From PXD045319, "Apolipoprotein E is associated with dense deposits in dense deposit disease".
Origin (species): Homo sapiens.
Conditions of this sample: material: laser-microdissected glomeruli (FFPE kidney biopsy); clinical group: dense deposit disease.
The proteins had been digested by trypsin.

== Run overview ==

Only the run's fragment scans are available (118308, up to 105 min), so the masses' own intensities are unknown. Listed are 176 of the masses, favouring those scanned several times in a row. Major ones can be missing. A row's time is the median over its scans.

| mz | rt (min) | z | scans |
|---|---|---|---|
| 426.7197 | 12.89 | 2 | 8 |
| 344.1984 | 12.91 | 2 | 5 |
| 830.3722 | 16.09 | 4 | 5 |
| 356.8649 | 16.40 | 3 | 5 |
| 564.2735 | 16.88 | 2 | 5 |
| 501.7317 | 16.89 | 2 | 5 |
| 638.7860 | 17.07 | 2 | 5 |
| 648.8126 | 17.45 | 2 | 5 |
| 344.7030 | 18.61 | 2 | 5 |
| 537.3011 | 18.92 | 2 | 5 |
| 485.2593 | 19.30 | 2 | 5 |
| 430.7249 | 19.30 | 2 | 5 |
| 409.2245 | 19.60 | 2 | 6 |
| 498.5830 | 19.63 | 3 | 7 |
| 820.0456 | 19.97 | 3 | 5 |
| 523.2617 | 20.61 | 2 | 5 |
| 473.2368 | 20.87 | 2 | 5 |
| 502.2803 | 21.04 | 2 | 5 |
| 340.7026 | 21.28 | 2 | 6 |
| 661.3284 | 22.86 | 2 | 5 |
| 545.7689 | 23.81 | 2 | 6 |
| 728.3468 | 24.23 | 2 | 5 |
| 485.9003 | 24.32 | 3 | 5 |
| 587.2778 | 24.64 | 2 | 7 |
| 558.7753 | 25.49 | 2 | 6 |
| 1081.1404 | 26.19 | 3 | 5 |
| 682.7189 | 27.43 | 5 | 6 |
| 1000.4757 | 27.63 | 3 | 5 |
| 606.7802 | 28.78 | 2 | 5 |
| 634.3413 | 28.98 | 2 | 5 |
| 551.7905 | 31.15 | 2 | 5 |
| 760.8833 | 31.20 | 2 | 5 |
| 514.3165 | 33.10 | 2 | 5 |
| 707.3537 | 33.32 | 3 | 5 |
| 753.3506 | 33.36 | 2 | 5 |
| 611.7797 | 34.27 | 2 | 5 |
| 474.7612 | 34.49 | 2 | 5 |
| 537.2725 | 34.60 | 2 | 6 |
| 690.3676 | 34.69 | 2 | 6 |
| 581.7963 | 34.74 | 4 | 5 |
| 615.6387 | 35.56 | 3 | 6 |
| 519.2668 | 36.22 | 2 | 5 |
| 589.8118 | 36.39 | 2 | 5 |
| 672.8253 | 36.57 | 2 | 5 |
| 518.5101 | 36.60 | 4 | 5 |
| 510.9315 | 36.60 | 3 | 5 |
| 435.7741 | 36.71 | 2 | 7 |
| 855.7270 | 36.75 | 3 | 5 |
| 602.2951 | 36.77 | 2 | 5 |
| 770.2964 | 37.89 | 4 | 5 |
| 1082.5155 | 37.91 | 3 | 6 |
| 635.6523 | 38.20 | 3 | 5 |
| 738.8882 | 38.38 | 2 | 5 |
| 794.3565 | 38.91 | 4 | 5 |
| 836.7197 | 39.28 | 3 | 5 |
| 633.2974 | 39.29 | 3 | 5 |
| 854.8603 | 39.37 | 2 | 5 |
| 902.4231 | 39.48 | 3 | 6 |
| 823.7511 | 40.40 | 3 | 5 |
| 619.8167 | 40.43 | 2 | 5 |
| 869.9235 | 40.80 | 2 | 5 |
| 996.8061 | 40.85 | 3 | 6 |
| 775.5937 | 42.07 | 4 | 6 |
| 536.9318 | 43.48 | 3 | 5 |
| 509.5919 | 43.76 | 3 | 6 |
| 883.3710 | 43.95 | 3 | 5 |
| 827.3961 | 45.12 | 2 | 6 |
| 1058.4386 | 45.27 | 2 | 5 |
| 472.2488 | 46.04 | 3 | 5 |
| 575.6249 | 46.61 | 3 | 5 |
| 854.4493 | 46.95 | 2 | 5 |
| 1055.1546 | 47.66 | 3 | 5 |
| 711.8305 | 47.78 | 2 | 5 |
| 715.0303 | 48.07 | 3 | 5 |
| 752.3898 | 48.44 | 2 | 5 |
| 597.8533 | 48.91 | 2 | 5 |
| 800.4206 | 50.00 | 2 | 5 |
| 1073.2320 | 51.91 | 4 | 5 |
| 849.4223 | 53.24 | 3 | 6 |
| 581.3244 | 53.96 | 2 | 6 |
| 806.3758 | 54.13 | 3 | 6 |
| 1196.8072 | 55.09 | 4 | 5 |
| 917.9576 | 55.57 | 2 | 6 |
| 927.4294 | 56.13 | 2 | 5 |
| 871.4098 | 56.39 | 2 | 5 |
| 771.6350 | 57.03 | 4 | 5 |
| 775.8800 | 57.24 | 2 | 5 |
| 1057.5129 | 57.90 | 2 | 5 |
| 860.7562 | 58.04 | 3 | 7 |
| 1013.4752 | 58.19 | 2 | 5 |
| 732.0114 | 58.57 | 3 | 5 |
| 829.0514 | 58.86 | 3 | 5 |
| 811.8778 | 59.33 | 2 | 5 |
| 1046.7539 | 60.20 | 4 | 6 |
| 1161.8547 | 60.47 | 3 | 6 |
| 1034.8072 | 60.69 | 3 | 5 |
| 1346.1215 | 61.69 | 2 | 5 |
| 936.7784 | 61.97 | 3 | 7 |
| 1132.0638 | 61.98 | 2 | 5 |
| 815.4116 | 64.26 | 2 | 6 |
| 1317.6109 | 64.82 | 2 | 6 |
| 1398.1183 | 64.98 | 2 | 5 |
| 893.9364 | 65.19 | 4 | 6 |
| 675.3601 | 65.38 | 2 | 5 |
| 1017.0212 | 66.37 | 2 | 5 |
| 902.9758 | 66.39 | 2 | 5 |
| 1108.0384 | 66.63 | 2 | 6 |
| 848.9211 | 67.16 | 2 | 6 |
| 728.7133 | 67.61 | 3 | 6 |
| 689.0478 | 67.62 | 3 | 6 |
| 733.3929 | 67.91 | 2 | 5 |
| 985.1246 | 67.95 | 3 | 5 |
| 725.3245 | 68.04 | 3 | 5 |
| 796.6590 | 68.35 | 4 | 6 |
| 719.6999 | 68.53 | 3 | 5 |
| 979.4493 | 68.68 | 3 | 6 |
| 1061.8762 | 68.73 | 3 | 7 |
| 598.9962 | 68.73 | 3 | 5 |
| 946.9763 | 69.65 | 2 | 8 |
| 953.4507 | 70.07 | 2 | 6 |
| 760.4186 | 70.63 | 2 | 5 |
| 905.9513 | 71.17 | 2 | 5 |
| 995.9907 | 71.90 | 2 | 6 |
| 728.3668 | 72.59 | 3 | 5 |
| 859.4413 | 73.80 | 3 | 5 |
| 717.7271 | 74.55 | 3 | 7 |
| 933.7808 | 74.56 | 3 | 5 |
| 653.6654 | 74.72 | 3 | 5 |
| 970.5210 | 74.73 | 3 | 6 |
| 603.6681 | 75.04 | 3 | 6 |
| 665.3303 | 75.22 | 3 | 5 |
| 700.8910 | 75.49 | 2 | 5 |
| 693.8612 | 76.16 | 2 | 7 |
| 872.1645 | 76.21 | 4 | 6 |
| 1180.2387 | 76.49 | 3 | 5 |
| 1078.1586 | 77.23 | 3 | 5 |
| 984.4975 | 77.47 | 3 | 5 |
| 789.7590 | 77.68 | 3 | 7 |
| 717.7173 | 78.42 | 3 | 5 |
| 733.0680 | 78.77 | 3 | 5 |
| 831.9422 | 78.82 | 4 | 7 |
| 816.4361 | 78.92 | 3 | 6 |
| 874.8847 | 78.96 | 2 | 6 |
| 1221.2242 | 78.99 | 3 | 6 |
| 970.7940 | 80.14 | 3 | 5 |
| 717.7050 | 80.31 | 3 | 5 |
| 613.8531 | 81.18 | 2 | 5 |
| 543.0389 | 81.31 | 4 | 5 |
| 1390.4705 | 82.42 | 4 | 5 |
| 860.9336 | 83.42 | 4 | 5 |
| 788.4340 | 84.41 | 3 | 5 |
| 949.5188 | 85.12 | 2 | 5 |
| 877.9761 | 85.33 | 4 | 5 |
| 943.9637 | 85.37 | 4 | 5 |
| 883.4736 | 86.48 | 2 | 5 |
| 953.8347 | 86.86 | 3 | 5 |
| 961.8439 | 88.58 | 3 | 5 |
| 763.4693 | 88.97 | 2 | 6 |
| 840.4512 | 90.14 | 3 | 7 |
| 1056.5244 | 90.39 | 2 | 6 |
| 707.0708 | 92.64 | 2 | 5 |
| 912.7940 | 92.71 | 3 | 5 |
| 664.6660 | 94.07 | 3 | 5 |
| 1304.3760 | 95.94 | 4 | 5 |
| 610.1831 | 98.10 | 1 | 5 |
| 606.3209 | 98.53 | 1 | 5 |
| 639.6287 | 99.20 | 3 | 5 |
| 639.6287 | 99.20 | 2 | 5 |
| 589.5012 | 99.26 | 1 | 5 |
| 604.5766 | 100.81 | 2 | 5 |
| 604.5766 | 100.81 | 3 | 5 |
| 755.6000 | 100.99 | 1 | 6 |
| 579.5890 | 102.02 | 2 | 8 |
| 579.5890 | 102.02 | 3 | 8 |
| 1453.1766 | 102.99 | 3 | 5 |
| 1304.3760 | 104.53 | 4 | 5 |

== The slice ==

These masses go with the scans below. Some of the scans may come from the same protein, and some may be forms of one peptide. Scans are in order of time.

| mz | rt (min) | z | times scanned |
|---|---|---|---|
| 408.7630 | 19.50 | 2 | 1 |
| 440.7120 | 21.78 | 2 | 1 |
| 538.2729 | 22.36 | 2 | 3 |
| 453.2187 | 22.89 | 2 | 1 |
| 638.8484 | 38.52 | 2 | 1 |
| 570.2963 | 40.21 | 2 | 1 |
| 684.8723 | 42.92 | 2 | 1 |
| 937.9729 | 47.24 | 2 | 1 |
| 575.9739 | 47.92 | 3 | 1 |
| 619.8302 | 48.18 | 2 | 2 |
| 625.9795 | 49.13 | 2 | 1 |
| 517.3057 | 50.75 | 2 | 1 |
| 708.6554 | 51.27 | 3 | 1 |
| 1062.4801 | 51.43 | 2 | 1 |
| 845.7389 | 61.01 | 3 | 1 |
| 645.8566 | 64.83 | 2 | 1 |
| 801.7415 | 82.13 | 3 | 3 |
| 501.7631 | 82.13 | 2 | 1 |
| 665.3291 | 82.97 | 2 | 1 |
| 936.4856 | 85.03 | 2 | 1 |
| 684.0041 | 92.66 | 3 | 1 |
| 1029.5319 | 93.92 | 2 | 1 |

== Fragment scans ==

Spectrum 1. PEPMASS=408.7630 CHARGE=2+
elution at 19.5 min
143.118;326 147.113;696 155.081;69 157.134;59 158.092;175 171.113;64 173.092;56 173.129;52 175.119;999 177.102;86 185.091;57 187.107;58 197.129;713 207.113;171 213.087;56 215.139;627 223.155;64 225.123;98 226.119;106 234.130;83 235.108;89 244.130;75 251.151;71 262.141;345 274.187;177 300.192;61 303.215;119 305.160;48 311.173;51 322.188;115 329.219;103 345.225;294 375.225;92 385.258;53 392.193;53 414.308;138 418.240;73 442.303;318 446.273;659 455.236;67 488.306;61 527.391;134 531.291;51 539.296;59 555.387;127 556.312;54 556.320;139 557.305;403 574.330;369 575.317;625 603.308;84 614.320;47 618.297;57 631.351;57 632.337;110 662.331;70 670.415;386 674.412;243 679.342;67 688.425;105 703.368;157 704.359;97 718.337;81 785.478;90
Fragment assignments: [(147.113, "y1 +K"), (262.141, "y2 +D"), (375.225, "y3 +L"), (488.306, "y4 +L"), (674.412, "y6 +SV"), (329.219, "b3 +K(me)SV"), (442.303, "b4 +L"), (555.387, "b5 +L"), (670.415, "b6 +D"), (244.130, "y2-H2O"), (414.308, "a4"), (527.391, "a5"), (300.192, "SVL internal")]
Candidate: K(me)SVLLDK
Match probability: 0.90
Could also be: none

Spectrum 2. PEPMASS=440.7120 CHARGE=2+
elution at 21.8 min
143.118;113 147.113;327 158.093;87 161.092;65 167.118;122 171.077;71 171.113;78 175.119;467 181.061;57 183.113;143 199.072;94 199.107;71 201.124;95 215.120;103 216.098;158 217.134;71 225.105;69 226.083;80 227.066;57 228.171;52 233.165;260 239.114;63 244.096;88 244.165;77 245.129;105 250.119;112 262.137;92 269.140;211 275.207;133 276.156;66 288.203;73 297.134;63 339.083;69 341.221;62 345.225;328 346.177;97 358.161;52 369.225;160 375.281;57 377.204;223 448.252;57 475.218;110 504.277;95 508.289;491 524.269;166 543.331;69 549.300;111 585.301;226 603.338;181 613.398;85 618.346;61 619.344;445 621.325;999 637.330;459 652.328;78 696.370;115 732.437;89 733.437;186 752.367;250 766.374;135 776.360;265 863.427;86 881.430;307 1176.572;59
Fragment assignments: [(175.119, "y1 +R"), (288.203, "y2 +L"), (345.225, "y3 +G"), (508.289, "y4 +Y"), (637.330, "y5 +E"), (766.374, "y6 +E"), (244.096, "b2 +NE"), (158.093, "y1-NH3"), (226.083, "b2-H2O"), (227.066, "b2-NH3"), (216.098, "a2")]
Candidate: NEEYGLR
Match probability: 0.99
Could also be: none

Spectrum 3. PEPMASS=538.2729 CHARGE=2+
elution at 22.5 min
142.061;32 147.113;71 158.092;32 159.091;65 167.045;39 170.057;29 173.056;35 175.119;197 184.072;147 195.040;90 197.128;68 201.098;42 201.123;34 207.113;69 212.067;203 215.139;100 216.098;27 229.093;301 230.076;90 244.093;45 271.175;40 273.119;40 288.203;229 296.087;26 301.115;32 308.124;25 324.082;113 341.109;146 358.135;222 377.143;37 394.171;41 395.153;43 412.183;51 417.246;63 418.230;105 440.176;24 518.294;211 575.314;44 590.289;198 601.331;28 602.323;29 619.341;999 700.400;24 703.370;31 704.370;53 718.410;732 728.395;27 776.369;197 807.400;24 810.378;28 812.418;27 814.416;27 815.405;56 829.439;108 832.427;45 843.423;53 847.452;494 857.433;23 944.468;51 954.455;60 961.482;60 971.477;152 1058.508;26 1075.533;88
Fragment assignments: [(175.119, "y1 +R"), (288.203, "y2 +I"), (417.246, "y3 +E"), (518.294, "y4 +T"), (619.341, "y5 +T"), (718.410, "y6 +V"), (847.452, "y7 +E"), (229.093, "b2 +NN"), (358.135, "b3 +E"), (158.092, "y1-NH3"), (271.175, "y2-NH3"), (601.331, "y5-H2O"), (700.400, "y6-H2O"), (829.439, "y7-H2O"), (944.468, "y8-NH3"), (212.067, "b2-NH3"), (341.109, "b3-NH3"), (440.176, "b4-NH3"), (201.098, "a2"), (1075.533, "parent"), (201.123, "VT internal"), (216.098, "NE-CO internal"), (244.093, "NE internal")]
Candidate: NNEVTTEIR
Match probability: 0.99
Could also be: none

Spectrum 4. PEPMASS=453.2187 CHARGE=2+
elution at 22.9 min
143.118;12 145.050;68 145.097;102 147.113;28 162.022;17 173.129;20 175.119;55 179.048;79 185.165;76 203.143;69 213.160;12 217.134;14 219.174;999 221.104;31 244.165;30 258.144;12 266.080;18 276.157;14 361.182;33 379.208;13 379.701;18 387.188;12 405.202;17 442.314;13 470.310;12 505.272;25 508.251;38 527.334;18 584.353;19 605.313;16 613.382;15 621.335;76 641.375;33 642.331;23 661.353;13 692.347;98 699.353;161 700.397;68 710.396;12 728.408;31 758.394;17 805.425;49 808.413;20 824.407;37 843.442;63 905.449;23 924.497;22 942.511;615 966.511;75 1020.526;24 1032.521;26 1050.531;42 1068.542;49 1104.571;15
Fragment assignments: [(175.119, "y1 +R"), (379.208, "y3 +FG"), (508.251, "y4 +E"), (621.335, "y5 +L"), (758.394, "y6 +H"), (379.701, "y6++"), (221.104, "b2-CH4SO")]
Candidate: M(ox)HLEFGR
Match probability: 0.85
Could also be: something else, 0.15

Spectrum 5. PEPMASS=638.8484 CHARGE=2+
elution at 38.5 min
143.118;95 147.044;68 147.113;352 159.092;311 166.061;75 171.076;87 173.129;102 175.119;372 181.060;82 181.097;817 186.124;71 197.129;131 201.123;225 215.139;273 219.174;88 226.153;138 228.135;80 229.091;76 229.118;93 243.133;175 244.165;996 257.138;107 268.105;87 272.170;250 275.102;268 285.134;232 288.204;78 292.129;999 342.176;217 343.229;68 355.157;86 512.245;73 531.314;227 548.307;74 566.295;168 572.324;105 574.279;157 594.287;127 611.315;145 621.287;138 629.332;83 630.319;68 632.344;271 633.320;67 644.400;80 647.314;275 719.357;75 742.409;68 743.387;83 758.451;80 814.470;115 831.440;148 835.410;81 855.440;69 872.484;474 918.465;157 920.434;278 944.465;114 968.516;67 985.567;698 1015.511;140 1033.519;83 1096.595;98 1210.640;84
Fragment assignments: [(147.113, "y1 +K"), (244.165, "y2 +P"), (531.314, "y5 +STV"), (644.400, "y6 +I"), (872.484, "y8 +NN"), (985.567, "y9 +I"), (292.129, "b2 +YQ"), (226.153, "y2-H2O"), (1096.595, "y10-NH3"), (548.307, "y10-H2O++"), (275.102, "b2-NH3"), (1015.511, "b9-H2O"), (342.176, "INN internal")]
Candidate: YQINNISTVPK
Match probability: 0.99
Could also be: none

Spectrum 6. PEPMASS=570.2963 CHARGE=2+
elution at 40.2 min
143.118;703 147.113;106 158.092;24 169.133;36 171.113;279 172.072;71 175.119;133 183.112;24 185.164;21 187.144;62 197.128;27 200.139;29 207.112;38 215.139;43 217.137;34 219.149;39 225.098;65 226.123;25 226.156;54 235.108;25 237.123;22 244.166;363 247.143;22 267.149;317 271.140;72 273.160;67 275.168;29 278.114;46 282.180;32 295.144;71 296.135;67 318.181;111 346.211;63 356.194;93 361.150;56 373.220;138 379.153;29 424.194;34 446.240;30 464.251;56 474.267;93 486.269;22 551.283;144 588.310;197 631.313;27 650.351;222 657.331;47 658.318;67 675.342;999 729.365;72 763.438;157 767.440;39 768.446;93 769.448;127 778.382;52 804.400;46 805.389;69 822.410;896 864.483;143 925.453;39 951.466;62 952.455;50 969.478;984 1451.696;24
Fragment assignments: [(175.119, "y1 +R"), (373.220, "y3 +PT"), (474.267, "y4 +T"), (588.310, "y5 +N"), (675.342, "y6 +S"), (822.410, "y7 +F"), (969.478, "y8 +F"), (171.113, "b2 +AV"), (318.181, "b3 +F"), (158.092, "y1-NH3"), (356.194, "y3-NH3"), (657.331, "y6-H2O"), (658.318, "y6-NH3"), (804.400, "y7-H2O"), (805.389, "y7-NH3"), (951.466, "y8-H2O"), (952.455, "y8-NH3"), (143.118, "a2"), (207.112, "FS-CO internal"), (219.149, "VF-CO internal"), (235.108, "FS internal"), (247.143, "VF internal"), (267.149, "FF-CO internal"), (295.144, "FF internal")]
Candidate: AVFFSNTPTR
Match probability: 0.99
Could also be: none

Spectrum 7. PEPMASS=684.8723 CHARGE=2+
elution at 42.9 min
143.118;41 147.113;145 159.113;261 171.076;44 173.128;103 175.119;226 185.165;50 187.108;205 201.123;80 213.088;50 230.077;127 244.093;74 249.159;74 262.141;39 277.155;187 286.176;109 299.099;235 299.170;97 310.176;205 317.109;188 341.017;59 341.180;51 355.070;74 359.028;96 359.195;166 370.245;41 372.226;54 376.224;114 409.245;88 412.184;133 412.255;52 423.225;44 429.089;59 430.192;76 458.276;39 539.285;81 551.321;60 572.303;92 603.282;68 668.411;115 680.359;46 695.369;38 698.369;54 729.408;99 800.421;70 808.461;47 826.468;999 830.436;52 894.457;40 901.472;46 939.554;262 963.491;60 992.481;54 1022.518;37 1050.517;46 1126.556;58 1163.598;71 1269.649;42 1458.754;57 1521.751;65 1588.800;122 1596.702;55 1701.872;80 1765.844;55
Fragment assignments: [(147.113, "y1 +K"), (729.408, "y6"), (826.468, "y7 +P"), (939.554, "y8 +L"), (230.077, "b2 +DN"), (317.109, "b3 +S"), (430.192, "b4 +I"), (808.461, "y7-H2O"), (299.099, "b3-H2O"), (412.184, "b4-H2O"), (423.225, "PPLD internal"), (551.321, "PPLDK internal"), (680.359, "PPLDKE internal")]
Candidate: DNSILPPLDKEK
Match probability: 0.99
Could also be: none

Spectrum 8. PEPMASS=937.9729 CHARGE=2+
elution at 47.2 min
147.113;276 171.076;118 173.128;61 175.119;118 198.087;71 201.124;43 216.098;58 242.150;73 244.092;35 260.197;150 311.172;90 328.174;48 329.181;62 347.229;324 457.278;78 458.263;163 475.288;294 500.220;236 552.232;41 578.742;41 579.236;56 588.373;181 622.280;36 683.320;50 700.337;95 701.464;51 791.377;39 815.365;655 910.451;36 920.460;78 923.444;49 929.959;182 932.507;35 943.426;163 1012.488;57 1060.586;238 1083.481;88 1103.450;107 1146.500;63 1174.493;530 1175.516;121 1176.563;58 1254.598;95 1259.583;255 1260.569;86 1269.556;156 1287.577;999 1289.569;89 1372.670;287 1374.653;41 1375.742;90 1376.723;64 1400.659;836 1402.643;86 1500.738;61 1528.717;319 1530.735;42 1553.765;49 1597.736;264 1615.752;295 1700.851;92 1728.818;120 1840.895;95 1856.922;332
Fragment assignments: [(147.113, "y1 +K"), (260.197, "y2 +I"), (347.229, "y3 +S"), (475.288, "y4 +Q"), (588.373, "y5 +I"), (1060.586, "y9"), (328.174, "b3 +GNR"), (500.220, "b5 +GD"), (700.337, "b7 +SI"), (815.365, "b8 +D"), (943.426, "b9 +Q"), (1103.450, "b10 +C(cam)"), (552.232, "b10++"), (1174.493, "b11 +A"), (1287.577, "b12 +L"), (1400.659, "b13 +I"), (1528.717, "b14 +Q"), (1615.752, "b15 +S"), (457.278, "y4-H2O"), (458.263, "y4-NH3"), (578.742, "b11-H2O++"), (579.236, "b11-NH3++"), (1269.556, "b12-H2O"), (1597.736, "b15-H2O"), (1146.500, "a11"), (1259.583, "a12"), (1372.670, "a13"), (173.128, "SI-CO internal"), (198.087, "QS-H2O internal"), (201.124, "SI internal"), (216.098, "QS internal"), (242.150, "IQ internal"), (244.092, "DQ internal"), (311.172, "IQS-H2O internal"), (329.181, "IQS internal")]
Candidate: GNRGDSIDQC(cam)ALIQSIK
Match probability: 0.99
Could also be: none

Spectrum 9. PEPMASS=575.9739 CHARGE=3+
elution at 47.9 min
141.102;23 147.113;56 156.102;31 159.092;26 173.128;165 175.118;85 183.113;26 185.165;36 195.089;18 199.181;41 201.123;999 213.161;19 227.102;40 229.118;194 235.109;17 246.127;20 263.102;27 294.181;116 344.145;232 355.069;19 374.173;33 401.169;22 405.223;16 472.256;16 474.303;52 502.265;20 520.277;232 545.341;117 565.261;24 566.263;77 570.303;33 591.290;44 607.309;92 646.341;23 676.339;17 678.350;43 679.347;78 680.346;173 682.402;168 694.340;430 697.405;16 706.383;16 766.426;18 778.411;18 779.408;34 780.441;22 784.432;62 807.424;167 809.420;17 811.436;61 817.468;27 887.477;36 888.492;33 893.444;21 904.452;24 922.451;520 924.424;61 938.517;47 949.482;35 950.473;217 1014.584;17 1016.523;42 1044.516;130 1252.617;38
Fragment assignments: [(175.118, "y1 +R"), (474.303, "y4 +IVS"), (545.341, "y5 +A"), (682.402, "y6 +H"), (811.436, "y7 +E"), (678.350, "y12++"), (697.405, "b6"), (784.432, "b7 +S"), (1044.516, "b9 +ME"), (591.290, "b10++ +H"), (1252.617, "b11 +A"), (766.426, "b7-H2O"), (1016.523, "a9"), (570.303, "parent-NH3+++")]
Candidate: VRDVINSMEHAIVSR
Match probability: 0.99
Could also be: none
Probably mixed in: DIDISSPEFK/2 at m/z 575.79, with y1 147.113, b2 229.118, y2 294.181, b3 344.145, y4 520.277, y5 607.309, y6 694.340, y7 807.424, y8 922.451

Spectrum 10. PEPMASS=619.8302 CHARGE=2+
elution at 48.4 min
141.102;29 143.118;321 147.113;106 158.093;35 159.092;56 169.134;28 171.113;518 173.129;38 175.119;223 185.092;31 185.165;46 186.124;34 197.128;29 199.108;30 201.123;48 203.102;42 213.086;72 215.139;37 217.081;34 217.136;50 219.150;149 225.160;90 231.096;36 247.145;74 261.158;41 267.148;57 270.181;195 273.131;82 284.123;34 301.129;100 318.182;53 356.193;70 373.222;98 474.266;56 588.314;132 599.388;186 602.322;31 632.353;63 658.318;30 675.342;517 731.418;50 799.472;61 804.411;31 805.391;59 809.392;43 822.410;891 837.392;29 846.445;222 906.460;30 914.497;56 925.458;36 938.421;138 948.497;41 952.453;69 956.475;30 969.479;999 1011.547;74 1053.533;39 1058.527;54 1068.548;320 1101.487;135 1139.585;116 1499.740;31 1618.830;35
Relative to scan 6, the neutral mass is about 99.07 Da heavier. Shared peaks include that scan's y1, y3, y4, y5, y6, y7 and y8. Moved by the same mass: that scan's b2 to 270.181 (b3 here).
Fragment assignments: [(175.119, "y1 +R"), (373.222, "y3 +PT"), (474.266, "y4 +T"), (588.314, "y5 +N"), (675.342, "y6 +S"), (822.410, "y7 +F"), (969.479, "y8 +F"), (1068.548, "y9 +V"), (1139.585, "y10 +A"), (171.113, "b2 +VA"), (270.181, "b3 +V"), (158.093, "y1-NH3"), (356.193, "y3-NH3"), (658.318, "y6-NH3"), (805.391, "y7-NH3"), (952.453, "y8-NH3"), (143.118, "a2"), (199.108, "TP internal"), (219.150, "VF-CO internal"), (247.145, "VF internal"), (318.182, "AVF internal")]
Candidate: VAVFFSNTPTR
Match probability: 0.99
Could also be: none

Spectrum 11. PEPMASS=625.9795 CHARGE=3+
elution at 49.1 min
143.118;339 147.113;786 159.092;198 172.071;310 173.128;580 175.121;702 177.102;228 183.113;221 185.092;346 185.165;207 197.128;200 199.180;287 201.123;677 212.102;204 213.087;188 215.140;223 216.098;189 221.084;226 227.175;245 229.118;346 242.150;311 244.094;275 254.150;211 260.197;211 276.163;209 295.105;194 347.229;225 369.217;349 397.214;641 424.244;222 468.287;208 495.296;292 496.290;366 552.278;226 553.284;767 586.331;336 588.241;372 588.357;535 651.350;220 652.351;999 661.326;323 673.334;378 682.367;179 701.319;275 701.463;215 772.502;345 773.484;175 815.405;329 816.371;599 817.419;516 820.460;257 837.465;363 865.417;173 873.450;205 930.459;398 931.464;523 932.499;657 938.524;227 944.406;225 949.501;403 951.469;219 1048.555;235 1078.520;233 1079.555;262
Fragment assignments: [(147.113, "y1 +K"), (260.197, "y2 +I"), (347.229, "y3 +S"), (701.463, "y6 +LIQ"), (772.502, "y7 +A"), (588.241, "b6"), (701.319, "b7 +I"), (944.406, "b9 +DQ"), (865.417, "b16++")]
Candidate: GN(deam)RGDSIDQC(cam)ALIQSIK
Match probability: 0.30
Could also be: something else, 0.70

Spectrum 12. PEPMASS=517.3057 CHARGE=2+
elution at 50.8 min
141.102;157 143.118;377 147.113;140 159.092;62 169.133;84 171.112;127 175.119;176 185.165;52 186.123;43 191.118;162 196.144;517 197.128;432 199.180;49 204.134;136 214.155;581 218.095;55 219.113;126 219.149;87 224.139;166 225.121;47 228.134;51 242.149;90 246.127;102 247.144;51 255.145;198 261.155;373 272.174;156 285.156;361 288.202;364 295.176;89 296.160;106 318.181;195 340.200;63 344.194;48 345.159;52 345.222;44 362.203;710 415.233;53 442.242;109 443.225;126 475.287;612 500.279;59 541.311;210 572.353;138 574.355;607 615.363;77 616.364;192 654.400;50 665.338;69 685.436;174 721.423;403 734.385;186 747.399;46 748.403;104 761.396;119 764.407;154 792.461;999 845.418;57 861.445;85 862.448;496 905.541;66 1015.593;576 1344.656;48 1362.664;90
Fragment assignments: [(147.113, "y1 +K"), (204.134, "y2 +G"), (261.155, "y3 +G"), (362.203, "y4 +T"), (475.287, "y5 +I"), (574.355, "y6 +V"), (721.423, "y7 +F"), (792.461, "y8 +A"), (905.541, "y9 +I"), (242.149, "b2 +QI"), (186.123, "y2-H2O"), (344.194, "y4-H2O"), (224.139, "b2-H2O"), (225.121, "b2-NH3"), (295.176, "b3-H2O"), (296.160, "b3-NH3"), (442.242, "b4-H2O"), (443.225, "b4-NH3"), (541.311, "b5-H2O"), (654.400, "b6-H2O"), (214.155, "a2"), (191.118, "AF-CO internal"), (219.113, "AF internal"), (219.149, "FV-CO internal"), (247.144, "FV internal"), (318.181, "AFV internal")]
Candidate: QIAFVITGGK
Match probability: 0.99
Could also be: none

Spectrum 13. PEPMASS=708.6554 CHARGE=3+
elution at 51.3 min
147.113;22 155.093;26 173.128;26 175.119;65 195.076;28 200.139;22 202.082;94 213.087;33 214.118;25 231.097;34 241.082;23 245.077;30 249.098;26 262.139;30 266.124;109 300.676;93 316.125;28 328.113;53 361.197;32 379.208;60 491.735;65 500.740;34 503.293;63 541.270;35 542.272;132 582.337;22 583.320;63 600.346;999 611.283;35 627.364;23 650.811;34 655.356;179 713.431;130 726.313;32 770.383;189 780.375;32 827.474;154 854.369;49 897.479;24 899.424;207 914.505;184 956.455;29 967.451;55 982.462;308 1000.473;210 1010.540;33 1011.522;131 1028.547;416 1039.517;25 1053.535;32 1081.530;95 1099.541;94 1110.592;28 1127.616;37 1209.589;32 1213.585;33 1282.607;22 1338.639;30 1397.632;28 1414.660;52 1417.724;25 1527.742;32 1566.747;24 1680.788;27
Fragment assignments: [(147.113, "y1 +K"), (262.139, "y2 +D"), (611.283, "y4 +WY"), (726.313, "y5 +D"), (854.369, "y6 +Q"), (967.451, "y7 +I"), (1209.589, "y9 +NK"), (1338.639, "y10 +E"), (1566.747, "y12 +DL"), (1680.788, "y13 +N"), (241.082, "b2-H2O"), (231.097, "a2")]
Candidate: EEANNDLENKIQDWYDK
Match probability: 0.90
Could also be: none

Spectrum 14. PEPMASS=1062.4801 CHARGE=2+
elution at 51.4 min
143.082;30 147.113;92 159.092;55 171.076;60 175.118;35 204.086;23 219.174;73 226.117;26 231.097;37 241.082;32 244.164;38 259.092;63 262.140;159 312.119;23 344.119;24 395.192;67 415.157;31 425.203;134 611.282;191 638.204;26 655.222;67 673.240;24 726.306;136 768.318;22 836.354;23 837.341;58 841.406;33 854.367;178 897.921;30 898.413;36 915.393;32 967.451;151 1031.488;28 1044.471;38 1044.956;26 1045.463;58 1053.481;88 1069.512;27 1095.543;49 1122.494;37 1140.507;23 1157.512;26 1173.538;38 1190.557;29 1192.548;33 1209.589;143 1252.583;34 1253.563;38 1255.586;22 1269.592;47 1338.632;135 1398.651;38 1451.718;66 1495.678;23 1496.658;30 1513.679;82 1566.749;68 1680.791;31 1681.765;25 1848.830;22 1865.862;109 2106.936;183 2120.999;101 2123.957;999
Same neutral mass as scan 13, at another charge and at about the same time. The peaks in common include scan 13's y4, y5, y6, y7, y9, y10, y12 and y13.
Fragment assignments: [(147.113, "y1 +K"), (262.140, "y2 +D"), (425.203, "y3 +Y"), (611.282, "y4 +W"), (726.306, "y5 +D"), (854.367, "y6 +Q"), (967.451, "y7 +I"), (1095.543, "y8 +K"), (1209.589, "y9 +N"), (1338.632, "y10 +E"), (1451.718, "y11 +L"), (1566.749, "y12 +D"), (1680.791, "y13 +N"), (897.921, "y14++ +N"), (1865.862, "y15 +A"), (259.092, "b2 +EE"), (673.240, "b6"), (1157.512, "b10"), (1398.651, "b12 +IQ"), (1513.679, "b13 +D"), (836.354, "y6-H2O"), (837.341, "y6-NH3"), (1848.830, "y15-NH3"), (241.082, "b2-H2O"), (312.119, "b3-H2O"), (768.318, "b7-H2O"), (1252.583, "b11-H2O"), (1253.563, "b11-NH3"), (1495.678, "b13-H2O"), (1496.658, "b13-NH3"), (231.097, "a2"), (1053.481, "parent-H2O++"), (2123.957, "parent"), (344.119, "NND internal"), (415.157, "ANND internal"), (159.092, "W immonium")]
Candidate: EEANNDLENKIQDWYDK
Match probability: 0.99
Could also be: none

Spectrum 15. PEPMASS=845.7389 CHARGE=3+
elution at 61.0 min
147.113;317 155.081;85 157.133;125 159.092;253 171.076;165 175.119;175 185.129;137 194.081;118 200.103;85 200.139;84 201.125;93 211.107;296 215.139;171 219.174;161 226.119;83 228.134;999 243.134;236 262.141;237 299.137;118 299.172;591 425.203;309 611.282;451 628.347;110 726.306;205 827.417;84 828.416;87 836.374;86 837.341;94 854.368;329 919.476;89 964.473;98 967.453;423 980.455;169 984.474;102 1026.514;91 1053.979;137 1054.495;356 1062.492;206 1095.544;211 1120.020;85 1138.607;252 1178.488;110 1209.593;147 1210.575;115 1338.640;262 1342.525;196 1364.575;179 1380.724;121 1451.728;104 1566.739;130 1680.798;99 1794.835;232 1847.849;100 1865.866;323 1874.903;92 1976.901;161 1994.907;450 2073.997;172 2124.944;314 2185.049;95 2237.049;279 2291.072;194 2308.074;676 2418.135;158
Relative to scan 14, the neutral mass is about 411.25 Da heavier. Shared peaks include that scan's y7, y8, y9, y10, y11, y12, y13 and y15.
Fragment assignments: [(147.113, "y1 +K"), (262.141, "y2 +D"), (425.203, "y3 +Y"), (611.282, "y4 +W"), (726.306, "y5 +D"), (854.368, "y6 +Q"), (967.453, "y7 +I"), (1095.544, "y8 +K"), (1209.593, "y9 +N"), (1338.640, "y10 +E"), (1451.728, "y11 +L"), (1566.739, "y12 +D"), (1680.798, "y13 +N"), (1794.835, "y14 +N"), (1865.866, "y15 +A"), (1994.907, "y16 +E"), (1062.492, "y17++ +E"), (2237.049, "y18 +L"), (2308.074, "y19 +A"), (228.134, "b2 +VQ"), (299.172, "b3 +A"), (837.341, "y6-NH3"), (1847.849, "y15-H2O"), (1976.901, "y16-H2O"), (1053.979, "y17-NH3++"), (2291.072, "y19-NH3"), (2418.135, "y20-H2O"), (211.107, "b2-NH3"), (200.139, "a2"), (157.133, "AL-CO internal"), (185.129, "AL internal"), (200.103, "QA internal"), (215.139, "LE-CO internal"), (243.134, "LE internal"), (159.092, "W immonium")]
Candidate: VQALEEANNDLENKIQDWYDK
Match probability: 0.99
Could also be: none

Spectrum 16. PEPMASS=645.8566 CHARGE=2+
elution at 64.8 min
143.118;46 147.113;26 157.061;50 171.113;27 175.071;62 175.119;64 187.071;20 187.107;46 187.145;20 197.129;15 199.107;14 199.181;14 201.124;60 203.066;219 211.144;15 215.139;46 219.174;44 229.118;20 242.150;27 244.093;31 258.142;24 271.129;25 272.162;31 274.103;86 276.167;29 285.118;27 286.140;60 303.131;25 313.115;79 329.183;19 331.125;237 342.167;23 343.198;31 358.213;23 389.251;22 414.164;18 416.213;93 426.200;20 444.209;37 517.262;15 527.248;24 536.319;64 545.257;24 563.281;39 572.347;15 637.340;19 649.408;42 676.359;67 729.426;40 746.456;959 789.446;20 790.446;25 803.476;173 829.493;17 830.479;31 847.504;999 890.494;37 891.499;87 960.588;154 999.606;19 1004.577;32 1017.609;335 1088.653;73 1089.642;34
Fragment assignments: [(175.119, "y1 +R"), (276.167, "y2 +T"), (389.251, "y3 +L"), (536.319, "y4 +F"), (649.408, "y5 +L"), (746.456, "y6 +P"), (847.504, "y7 +T"), (960.588, "y8 +I"), (1017.609, "y9 +G"), (1088.653, "y10 +A"), (203.066, "b2 +SD"), (274.103, "b3 +A"), (331.125, "b4 +G"), (444.209, "b5 +I"), (545.257, "b6 +T"), (729.426, "y6-NH3"), (829.493, "y7-H2O"), (830.479, "y7-NH3"), (999.606, "y9-H2O"), (313.115, "b4-H2O"), (426.200, "b5-H2O"), (527.248, "b6-H2O"), (175.071, "a2"), (303.131, "a4"), (416.213, "a5"), (517.262, "a6"), (637.340, "parent-NH3++"), (143.118, "GI-CO internal"), (171.113, "GI internal"), (187.071, "DA internal"), (187.145, "IT-CO internal"), (197.129, "IT-H2O internal"), (199.107, "TP internal"), (211.144, "PL internal"), (215.139, "IT internal"), (242.150, "AGI internal"), (244.093, "DAG internal"), (272.162, "GIT internal"), (343.198, "AGIT internal"), (358.213, "PLF internal"), (572.347, "PLFLT internal")]
Candidate: SDAGITPLFLTR
Match probability: 0.99
Could also be: none

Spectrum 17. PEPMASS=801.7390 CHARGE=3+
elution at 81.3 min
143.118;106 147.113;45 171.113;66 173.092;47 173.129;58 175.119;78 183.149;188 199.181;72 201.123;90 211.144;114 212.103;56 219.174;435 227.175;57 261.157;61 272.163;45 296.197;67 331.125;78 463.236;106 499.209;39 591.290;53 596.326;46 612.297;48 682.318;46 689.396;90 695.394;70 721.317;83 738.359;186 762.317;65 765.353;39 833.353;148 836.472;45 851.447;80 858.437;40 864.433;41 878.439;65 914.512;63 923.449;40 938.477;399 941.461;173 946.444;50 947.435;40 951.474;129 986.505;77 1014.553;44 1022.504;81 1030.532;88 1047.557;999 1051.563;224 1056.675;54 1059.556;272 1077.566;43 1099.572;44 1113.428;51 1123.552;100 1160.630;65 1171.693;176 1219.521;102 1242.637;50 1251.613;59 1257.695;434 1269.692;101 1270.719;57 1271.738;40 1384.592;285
Fragment assignments: [(175.119, "y1 +R"), (765.353, "y5"), (864.433, "y6 +V"), (951.474, "y7 +S"), (1022.504, "y8 +A"), (1123.552, "y9 +T"), (1251.613, "y10 +Q"), (596.326, "b5"), (695.394, "b6 +V"), (941.461, "b8 +MD"), (923.449, "b8-H2O")]
Candidate: HLMTLVMDPLQTASVQWFER at M+1
Match probability: 0.90
Could also be: none

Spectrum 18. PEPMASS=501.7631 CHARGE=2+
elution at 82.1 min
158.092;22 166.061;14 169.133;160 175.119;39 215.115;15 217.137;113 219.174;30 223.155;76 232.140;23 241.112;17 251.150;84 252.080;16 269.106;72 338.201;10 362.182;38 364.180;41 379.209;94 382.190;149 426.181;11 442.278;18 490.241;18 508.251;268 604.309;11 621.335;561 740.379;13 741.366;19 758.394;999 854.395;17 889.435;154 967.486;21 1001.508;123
Compared with scan 4, this peptide measures about 97.09 Da heavier. The peaks in common include that scan's y1, y3, y4, y5 and y6.
Fragment assignments: [(175.119, "y1 +R"), (232.140, "y2 +G"), (379.209, "y3 +F"), (508.251, "y4 +E"), (621.335, "y5 +L"), (758.394, "y6 +H"), (889.435, "y7 +M"), (382.190, "b3 +LMH"), (158.092, "y1-NH3"), (215.115, "y2-NH3"), (362.182, "y3-NH3"), (490.241, "y4-H2O"), (604.309, "y5-NH3"), (740.379, "y6-H2O"), (741.366, "y6-NH3"), (364.180, "b3-H2O"), (217.137, "a2"), (223.155, "HL-CO internal"), (241.112, "MH-CO internal"), (251.150, "HL internal"), (269.106, "MH internal")]
Candidate: LMHLEFGR
Match probability: 0.99
Could also be: none

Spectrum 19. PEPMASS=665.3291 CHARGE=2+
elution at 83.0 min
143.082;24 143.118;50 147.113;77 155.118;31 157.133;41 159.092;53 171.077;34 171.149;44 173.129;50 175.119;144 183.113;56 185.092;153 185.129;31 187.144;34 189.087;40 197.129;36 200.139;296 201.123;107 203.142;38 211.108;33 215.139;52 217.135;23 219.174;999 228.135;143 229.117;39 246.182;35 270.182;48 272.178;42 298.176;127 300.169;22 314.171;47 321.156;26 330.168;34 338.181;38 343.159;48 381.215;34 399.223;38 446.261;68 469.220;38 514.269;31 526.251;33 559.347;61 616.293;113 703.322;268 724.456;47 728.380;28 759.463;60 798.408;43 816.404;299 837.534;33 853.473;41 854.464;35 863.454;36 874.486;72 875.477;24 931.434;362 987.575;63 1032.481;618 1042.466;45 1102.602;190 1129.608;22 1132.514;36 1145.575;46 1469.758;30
Fragment assignments: [(175.119, "y1 +R"), (338.181, "y2 +Y"), (469.220, "y3 +M"), (616.293, "y4 +F"), (703.322, "y5 +S"), (816.404, "y6 +L"), (931.434, "y7 +D"), (1032.481, "y8 +T"), (1145.575, "y9 +L"), (185.092, "b2 +(ac)-AA"), (298.176, "b3 +L"), (399.223, "b4 +T"), (321.156, "y2-NH3"), (343.159, "y5-H2O++"), (381.215, "b4-H2O"), (270.182, "a3"), (157.133, "AL-CO internal"), (173.129, "LS-CO internal"), (183.113, "LS-H2O internal"), (185.129, "AL internal"), (187.144, "LT-CO internal"), (197.129, "LT-H2O internal"), (201.123, "LS internal"), (215.139, "LT internal"), (229.117, "DL internal"), (330.168, "LTD internal")]
Candidate: (ac)-AALTDLSFMYR
Match probability: 0.99
Could also be: none

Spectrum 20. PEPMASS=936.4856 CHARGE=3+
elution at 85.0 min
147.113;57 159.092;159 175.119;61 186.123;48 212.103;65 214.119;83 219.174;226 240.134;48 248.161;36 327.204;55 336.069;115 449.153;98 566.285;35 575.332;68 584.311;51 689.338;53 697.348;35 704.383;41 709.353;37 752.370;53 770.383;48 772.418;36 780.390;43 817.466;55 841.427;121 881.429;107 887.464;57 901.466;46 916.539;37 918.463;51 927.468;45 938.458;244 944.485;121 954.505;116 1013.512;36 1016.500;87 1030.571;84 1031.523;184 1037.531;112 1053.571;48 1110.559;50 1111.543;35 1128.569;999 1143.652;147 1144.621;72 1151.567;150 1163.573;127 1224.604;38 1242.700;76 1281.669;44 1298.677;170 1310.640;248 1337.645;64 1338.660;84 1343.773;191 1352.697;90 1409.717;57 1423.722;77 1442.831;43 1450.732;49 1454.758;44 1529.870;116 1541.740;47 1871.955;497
Fragment assignments: [(147.113, "y1 +K"), (248.161, "y2 +T"), (887.464, "y7"), (944.485, "y8 +G"), (1031.523, "y9 +S"), (1128.569, "y10 +P"), (1298.677, "y12 +GL"), (1454.758, "y14 +GV"), (770.383, "b7"), (841.427, "b8 +A"), (954.505, "b9 +L"), (1053.571, "b10 +V"), (1281.669, "b12 +NN"), (1352.697, "b13 +A"), (1409.717, "b14 +G"), (1013.512, "y9-H2O"), (1110.559, "y10-H2O"), (1111.543, "y10-NH3"), (918.463, "y18-NH3++"), (752.370, "b7-H2O"), (186.123, "VN-CO internal"), (212.103, "PN internal"), (214.119, "VN internal"), (327.204, "LVN internal"), (159.092, "W immonium")]
Candidate: VGEQGLWALVNNAGVGLPSGPNEWLTK at M+1
Match probability: 0.90
Could also be: none

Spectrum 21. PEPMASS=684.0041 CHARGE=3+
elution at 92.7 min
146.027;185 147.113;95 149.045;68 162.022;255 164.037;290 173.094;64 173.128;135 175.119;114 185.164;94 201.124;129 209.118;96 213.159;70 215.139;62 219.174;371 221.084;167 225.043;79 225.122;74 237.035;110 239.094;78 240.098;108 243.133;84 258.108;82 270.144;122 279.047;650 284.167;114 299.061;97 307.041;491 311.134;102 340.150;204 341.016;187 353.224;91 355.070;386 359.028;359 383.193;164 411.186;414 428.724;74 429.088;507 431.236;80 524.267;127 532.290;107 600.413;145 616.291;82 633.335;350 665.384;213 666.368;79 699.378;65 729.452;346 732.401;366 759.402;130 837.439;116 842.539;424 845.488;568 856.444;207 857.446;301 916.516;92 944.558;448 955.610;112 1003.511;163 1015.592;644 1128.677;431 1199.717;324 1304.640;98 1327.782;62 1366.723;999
Fragment assignments: -
Candidate: no reliable match

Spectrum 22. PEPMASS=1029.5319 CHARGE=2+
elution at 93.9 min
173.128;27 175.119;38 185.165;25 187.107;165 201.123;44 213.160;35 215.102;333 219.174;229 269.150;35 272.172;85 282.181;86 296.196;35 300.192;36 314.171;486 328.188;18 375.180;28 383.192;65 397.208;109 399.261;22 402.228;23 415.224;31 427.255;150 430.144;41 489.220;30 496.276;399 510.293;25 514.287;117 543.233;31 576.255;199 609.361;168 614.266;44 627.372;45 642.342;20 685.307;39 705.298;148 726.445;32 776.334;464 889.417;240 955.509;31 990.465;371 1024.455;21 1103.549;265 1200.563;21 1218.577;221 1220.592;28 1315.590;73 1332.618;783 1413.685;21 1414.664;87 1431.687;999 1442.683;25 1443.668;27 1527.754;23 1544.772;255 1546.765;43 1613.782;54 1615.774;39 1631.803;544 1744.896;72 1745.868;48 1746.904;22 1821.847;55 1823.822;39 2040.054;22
Fragment assignments: [(175.119, "y1 +R"), (272.172, "y2 +P"), (375.180, "y3 +C"), (489.220, "y4 +N"), (576.255, "y5 +S"), (705.298, "y6 +E"), (776.334, "y7 +A"), (889.417, "y8 +I"), (990.465, "y9 +T"), (1103.549, "y10 +L"), (1218.577, "y11 +D"), (1332.618, "y12 +N"), (1431.687, "y13 +V"), (1544.772, "y14 +I"), (1631.803, "y15 +S"), (1744.896, "y16 +L"), (215.102, "b2 +DV"), (314.171, "b3 +V"), (427.255, "b4 +L"), (514.287, "b5 +S"), (627.372, "b6 +I"), (726.445, "b7 +V"), (955.509, "b9 +ND"), (1200.563, "y11-H2O"), (1315.590, "y12-NH3"), (1413.685, "y13-H2O"), (1414.664, "y13-NH3"), (1527.754, "y14-NH3"), (1613.782, "y15-H2O"), (496.276, "b5-H2O"), (609.361, "b6-H2O"), (187.107, "a2"), (399.261, "a4"), (173.128, "LS-CO internal"), (185.165, "VL-CO internal"), (201.123, "LS internal"), (213.160, "VL internal"), (282.181, "VLS-H2O internal"), (300.192, "VLS internal")]
Candidate: DVVLSIVNDLTIAESNCPR
Match probability: 0.99
Could also be: none

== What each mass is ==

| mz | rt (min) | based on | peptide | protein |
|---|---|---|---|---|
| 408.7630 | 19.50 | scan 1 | K(me)SVLLDK | COL6A3 |
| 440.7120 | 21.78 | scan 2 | NEEYGLR | TJP1 (or a close relative) |
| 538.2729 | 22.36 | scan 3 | NNEVTTEIR | COL6A3 |
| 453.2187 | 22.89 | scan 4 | M(ox)HLEFGR | COL6A3 |
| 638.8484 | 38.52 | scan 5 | YQINNISTVPK | TJP1 |
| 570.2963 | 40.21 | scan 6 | AVFFSNTPTR | COL6A3 |
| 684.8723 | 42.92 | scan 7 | DNSILPPLDKEK | TJP1 |
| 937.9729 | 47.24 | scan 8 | GNRGDSIDQC(cam)ALIQSIK | COL6A3 |
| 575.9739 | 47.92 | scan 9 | VRDVINSMEHAIVSR | SDR9C7 |
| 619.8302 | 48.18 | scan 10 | VAVFFSNTPTR | COL6A3 |
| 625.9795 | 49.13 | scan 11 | GN(deam)RGDSIDQC(cam)ALIQSIK (only a guess) | COL6A3, if the peptide is right |
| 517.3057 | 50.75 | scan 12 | QIAFVITGGK | COL6A3 |
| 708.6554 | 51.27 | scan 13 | EEANNDLENKIQDWYDK | KRT9 (or a close relative), a contaminant |
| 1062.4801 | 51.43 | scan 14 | EEANNDLENKIQDWYDK | KRT9 (or a close relative), a contaminant |
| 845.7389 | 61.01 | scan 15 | VQALEEANNDLENKIQDWYDK | KRT9 (or a close relative), a contaminant |
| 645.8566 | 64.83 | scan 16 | SDAGITPLFLTR | COL6A3 |
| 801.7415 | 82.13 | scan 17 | HLMTLVMDPLQTASVQWFER at M+1 | - |
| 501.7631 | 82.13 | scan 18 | LMHLEFGR | COL6A3 |
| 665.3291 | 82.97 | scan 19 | (ac)-AALTDLSFMYR | SDR9C7 |
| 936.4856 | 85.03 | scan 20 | VGEQGLWALVNNAGVGLPSGPNEWLTK at M+1 | SDR9C7 |
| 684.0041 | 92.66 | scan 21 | no label | - |
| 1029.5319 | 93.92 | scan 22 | DVVLSIVNDLTIAESNCPR | COL6A3 |

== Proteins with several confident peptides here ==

- Scans 1, 3, 4, 6, 8, 10, 12, 16, 18 and 22: 10 peptides of Collagen alpha-3(VI) chain (COL6A3, P12111). These scans cover residues 1745-1754, 1991-1998, 2368-2384, 2423-2441, 2451-2459, 2466-2472, 2511-2521 and 2534-2545 of its 3177 residues. Scan 11 may belong here too.
- Scans 2, 5 and 7: 3 peptides of Tight junction protein 1 (TJP1, Q07157). These scans cover residues 195-201, 1602-1612 and 1678-1689 of its 1748 residues. 1 of the peptides could also come from a close relative.
- Scans 9, 19 and 20: 3 peptides of Short-chain dehydrogenase/reductase family 9C member 7 (SDR9C7, Q8NEX9). These scans cover residues 2-12, 97-123 and 257-271 of its 313 residues.
- Scans 13, 14 and 15: 2 peptides of Keratin, type I cytoskeletal 9 (KRT9, P35527), a common contaminant. These scans cover residues 171-191 of its 623 residues.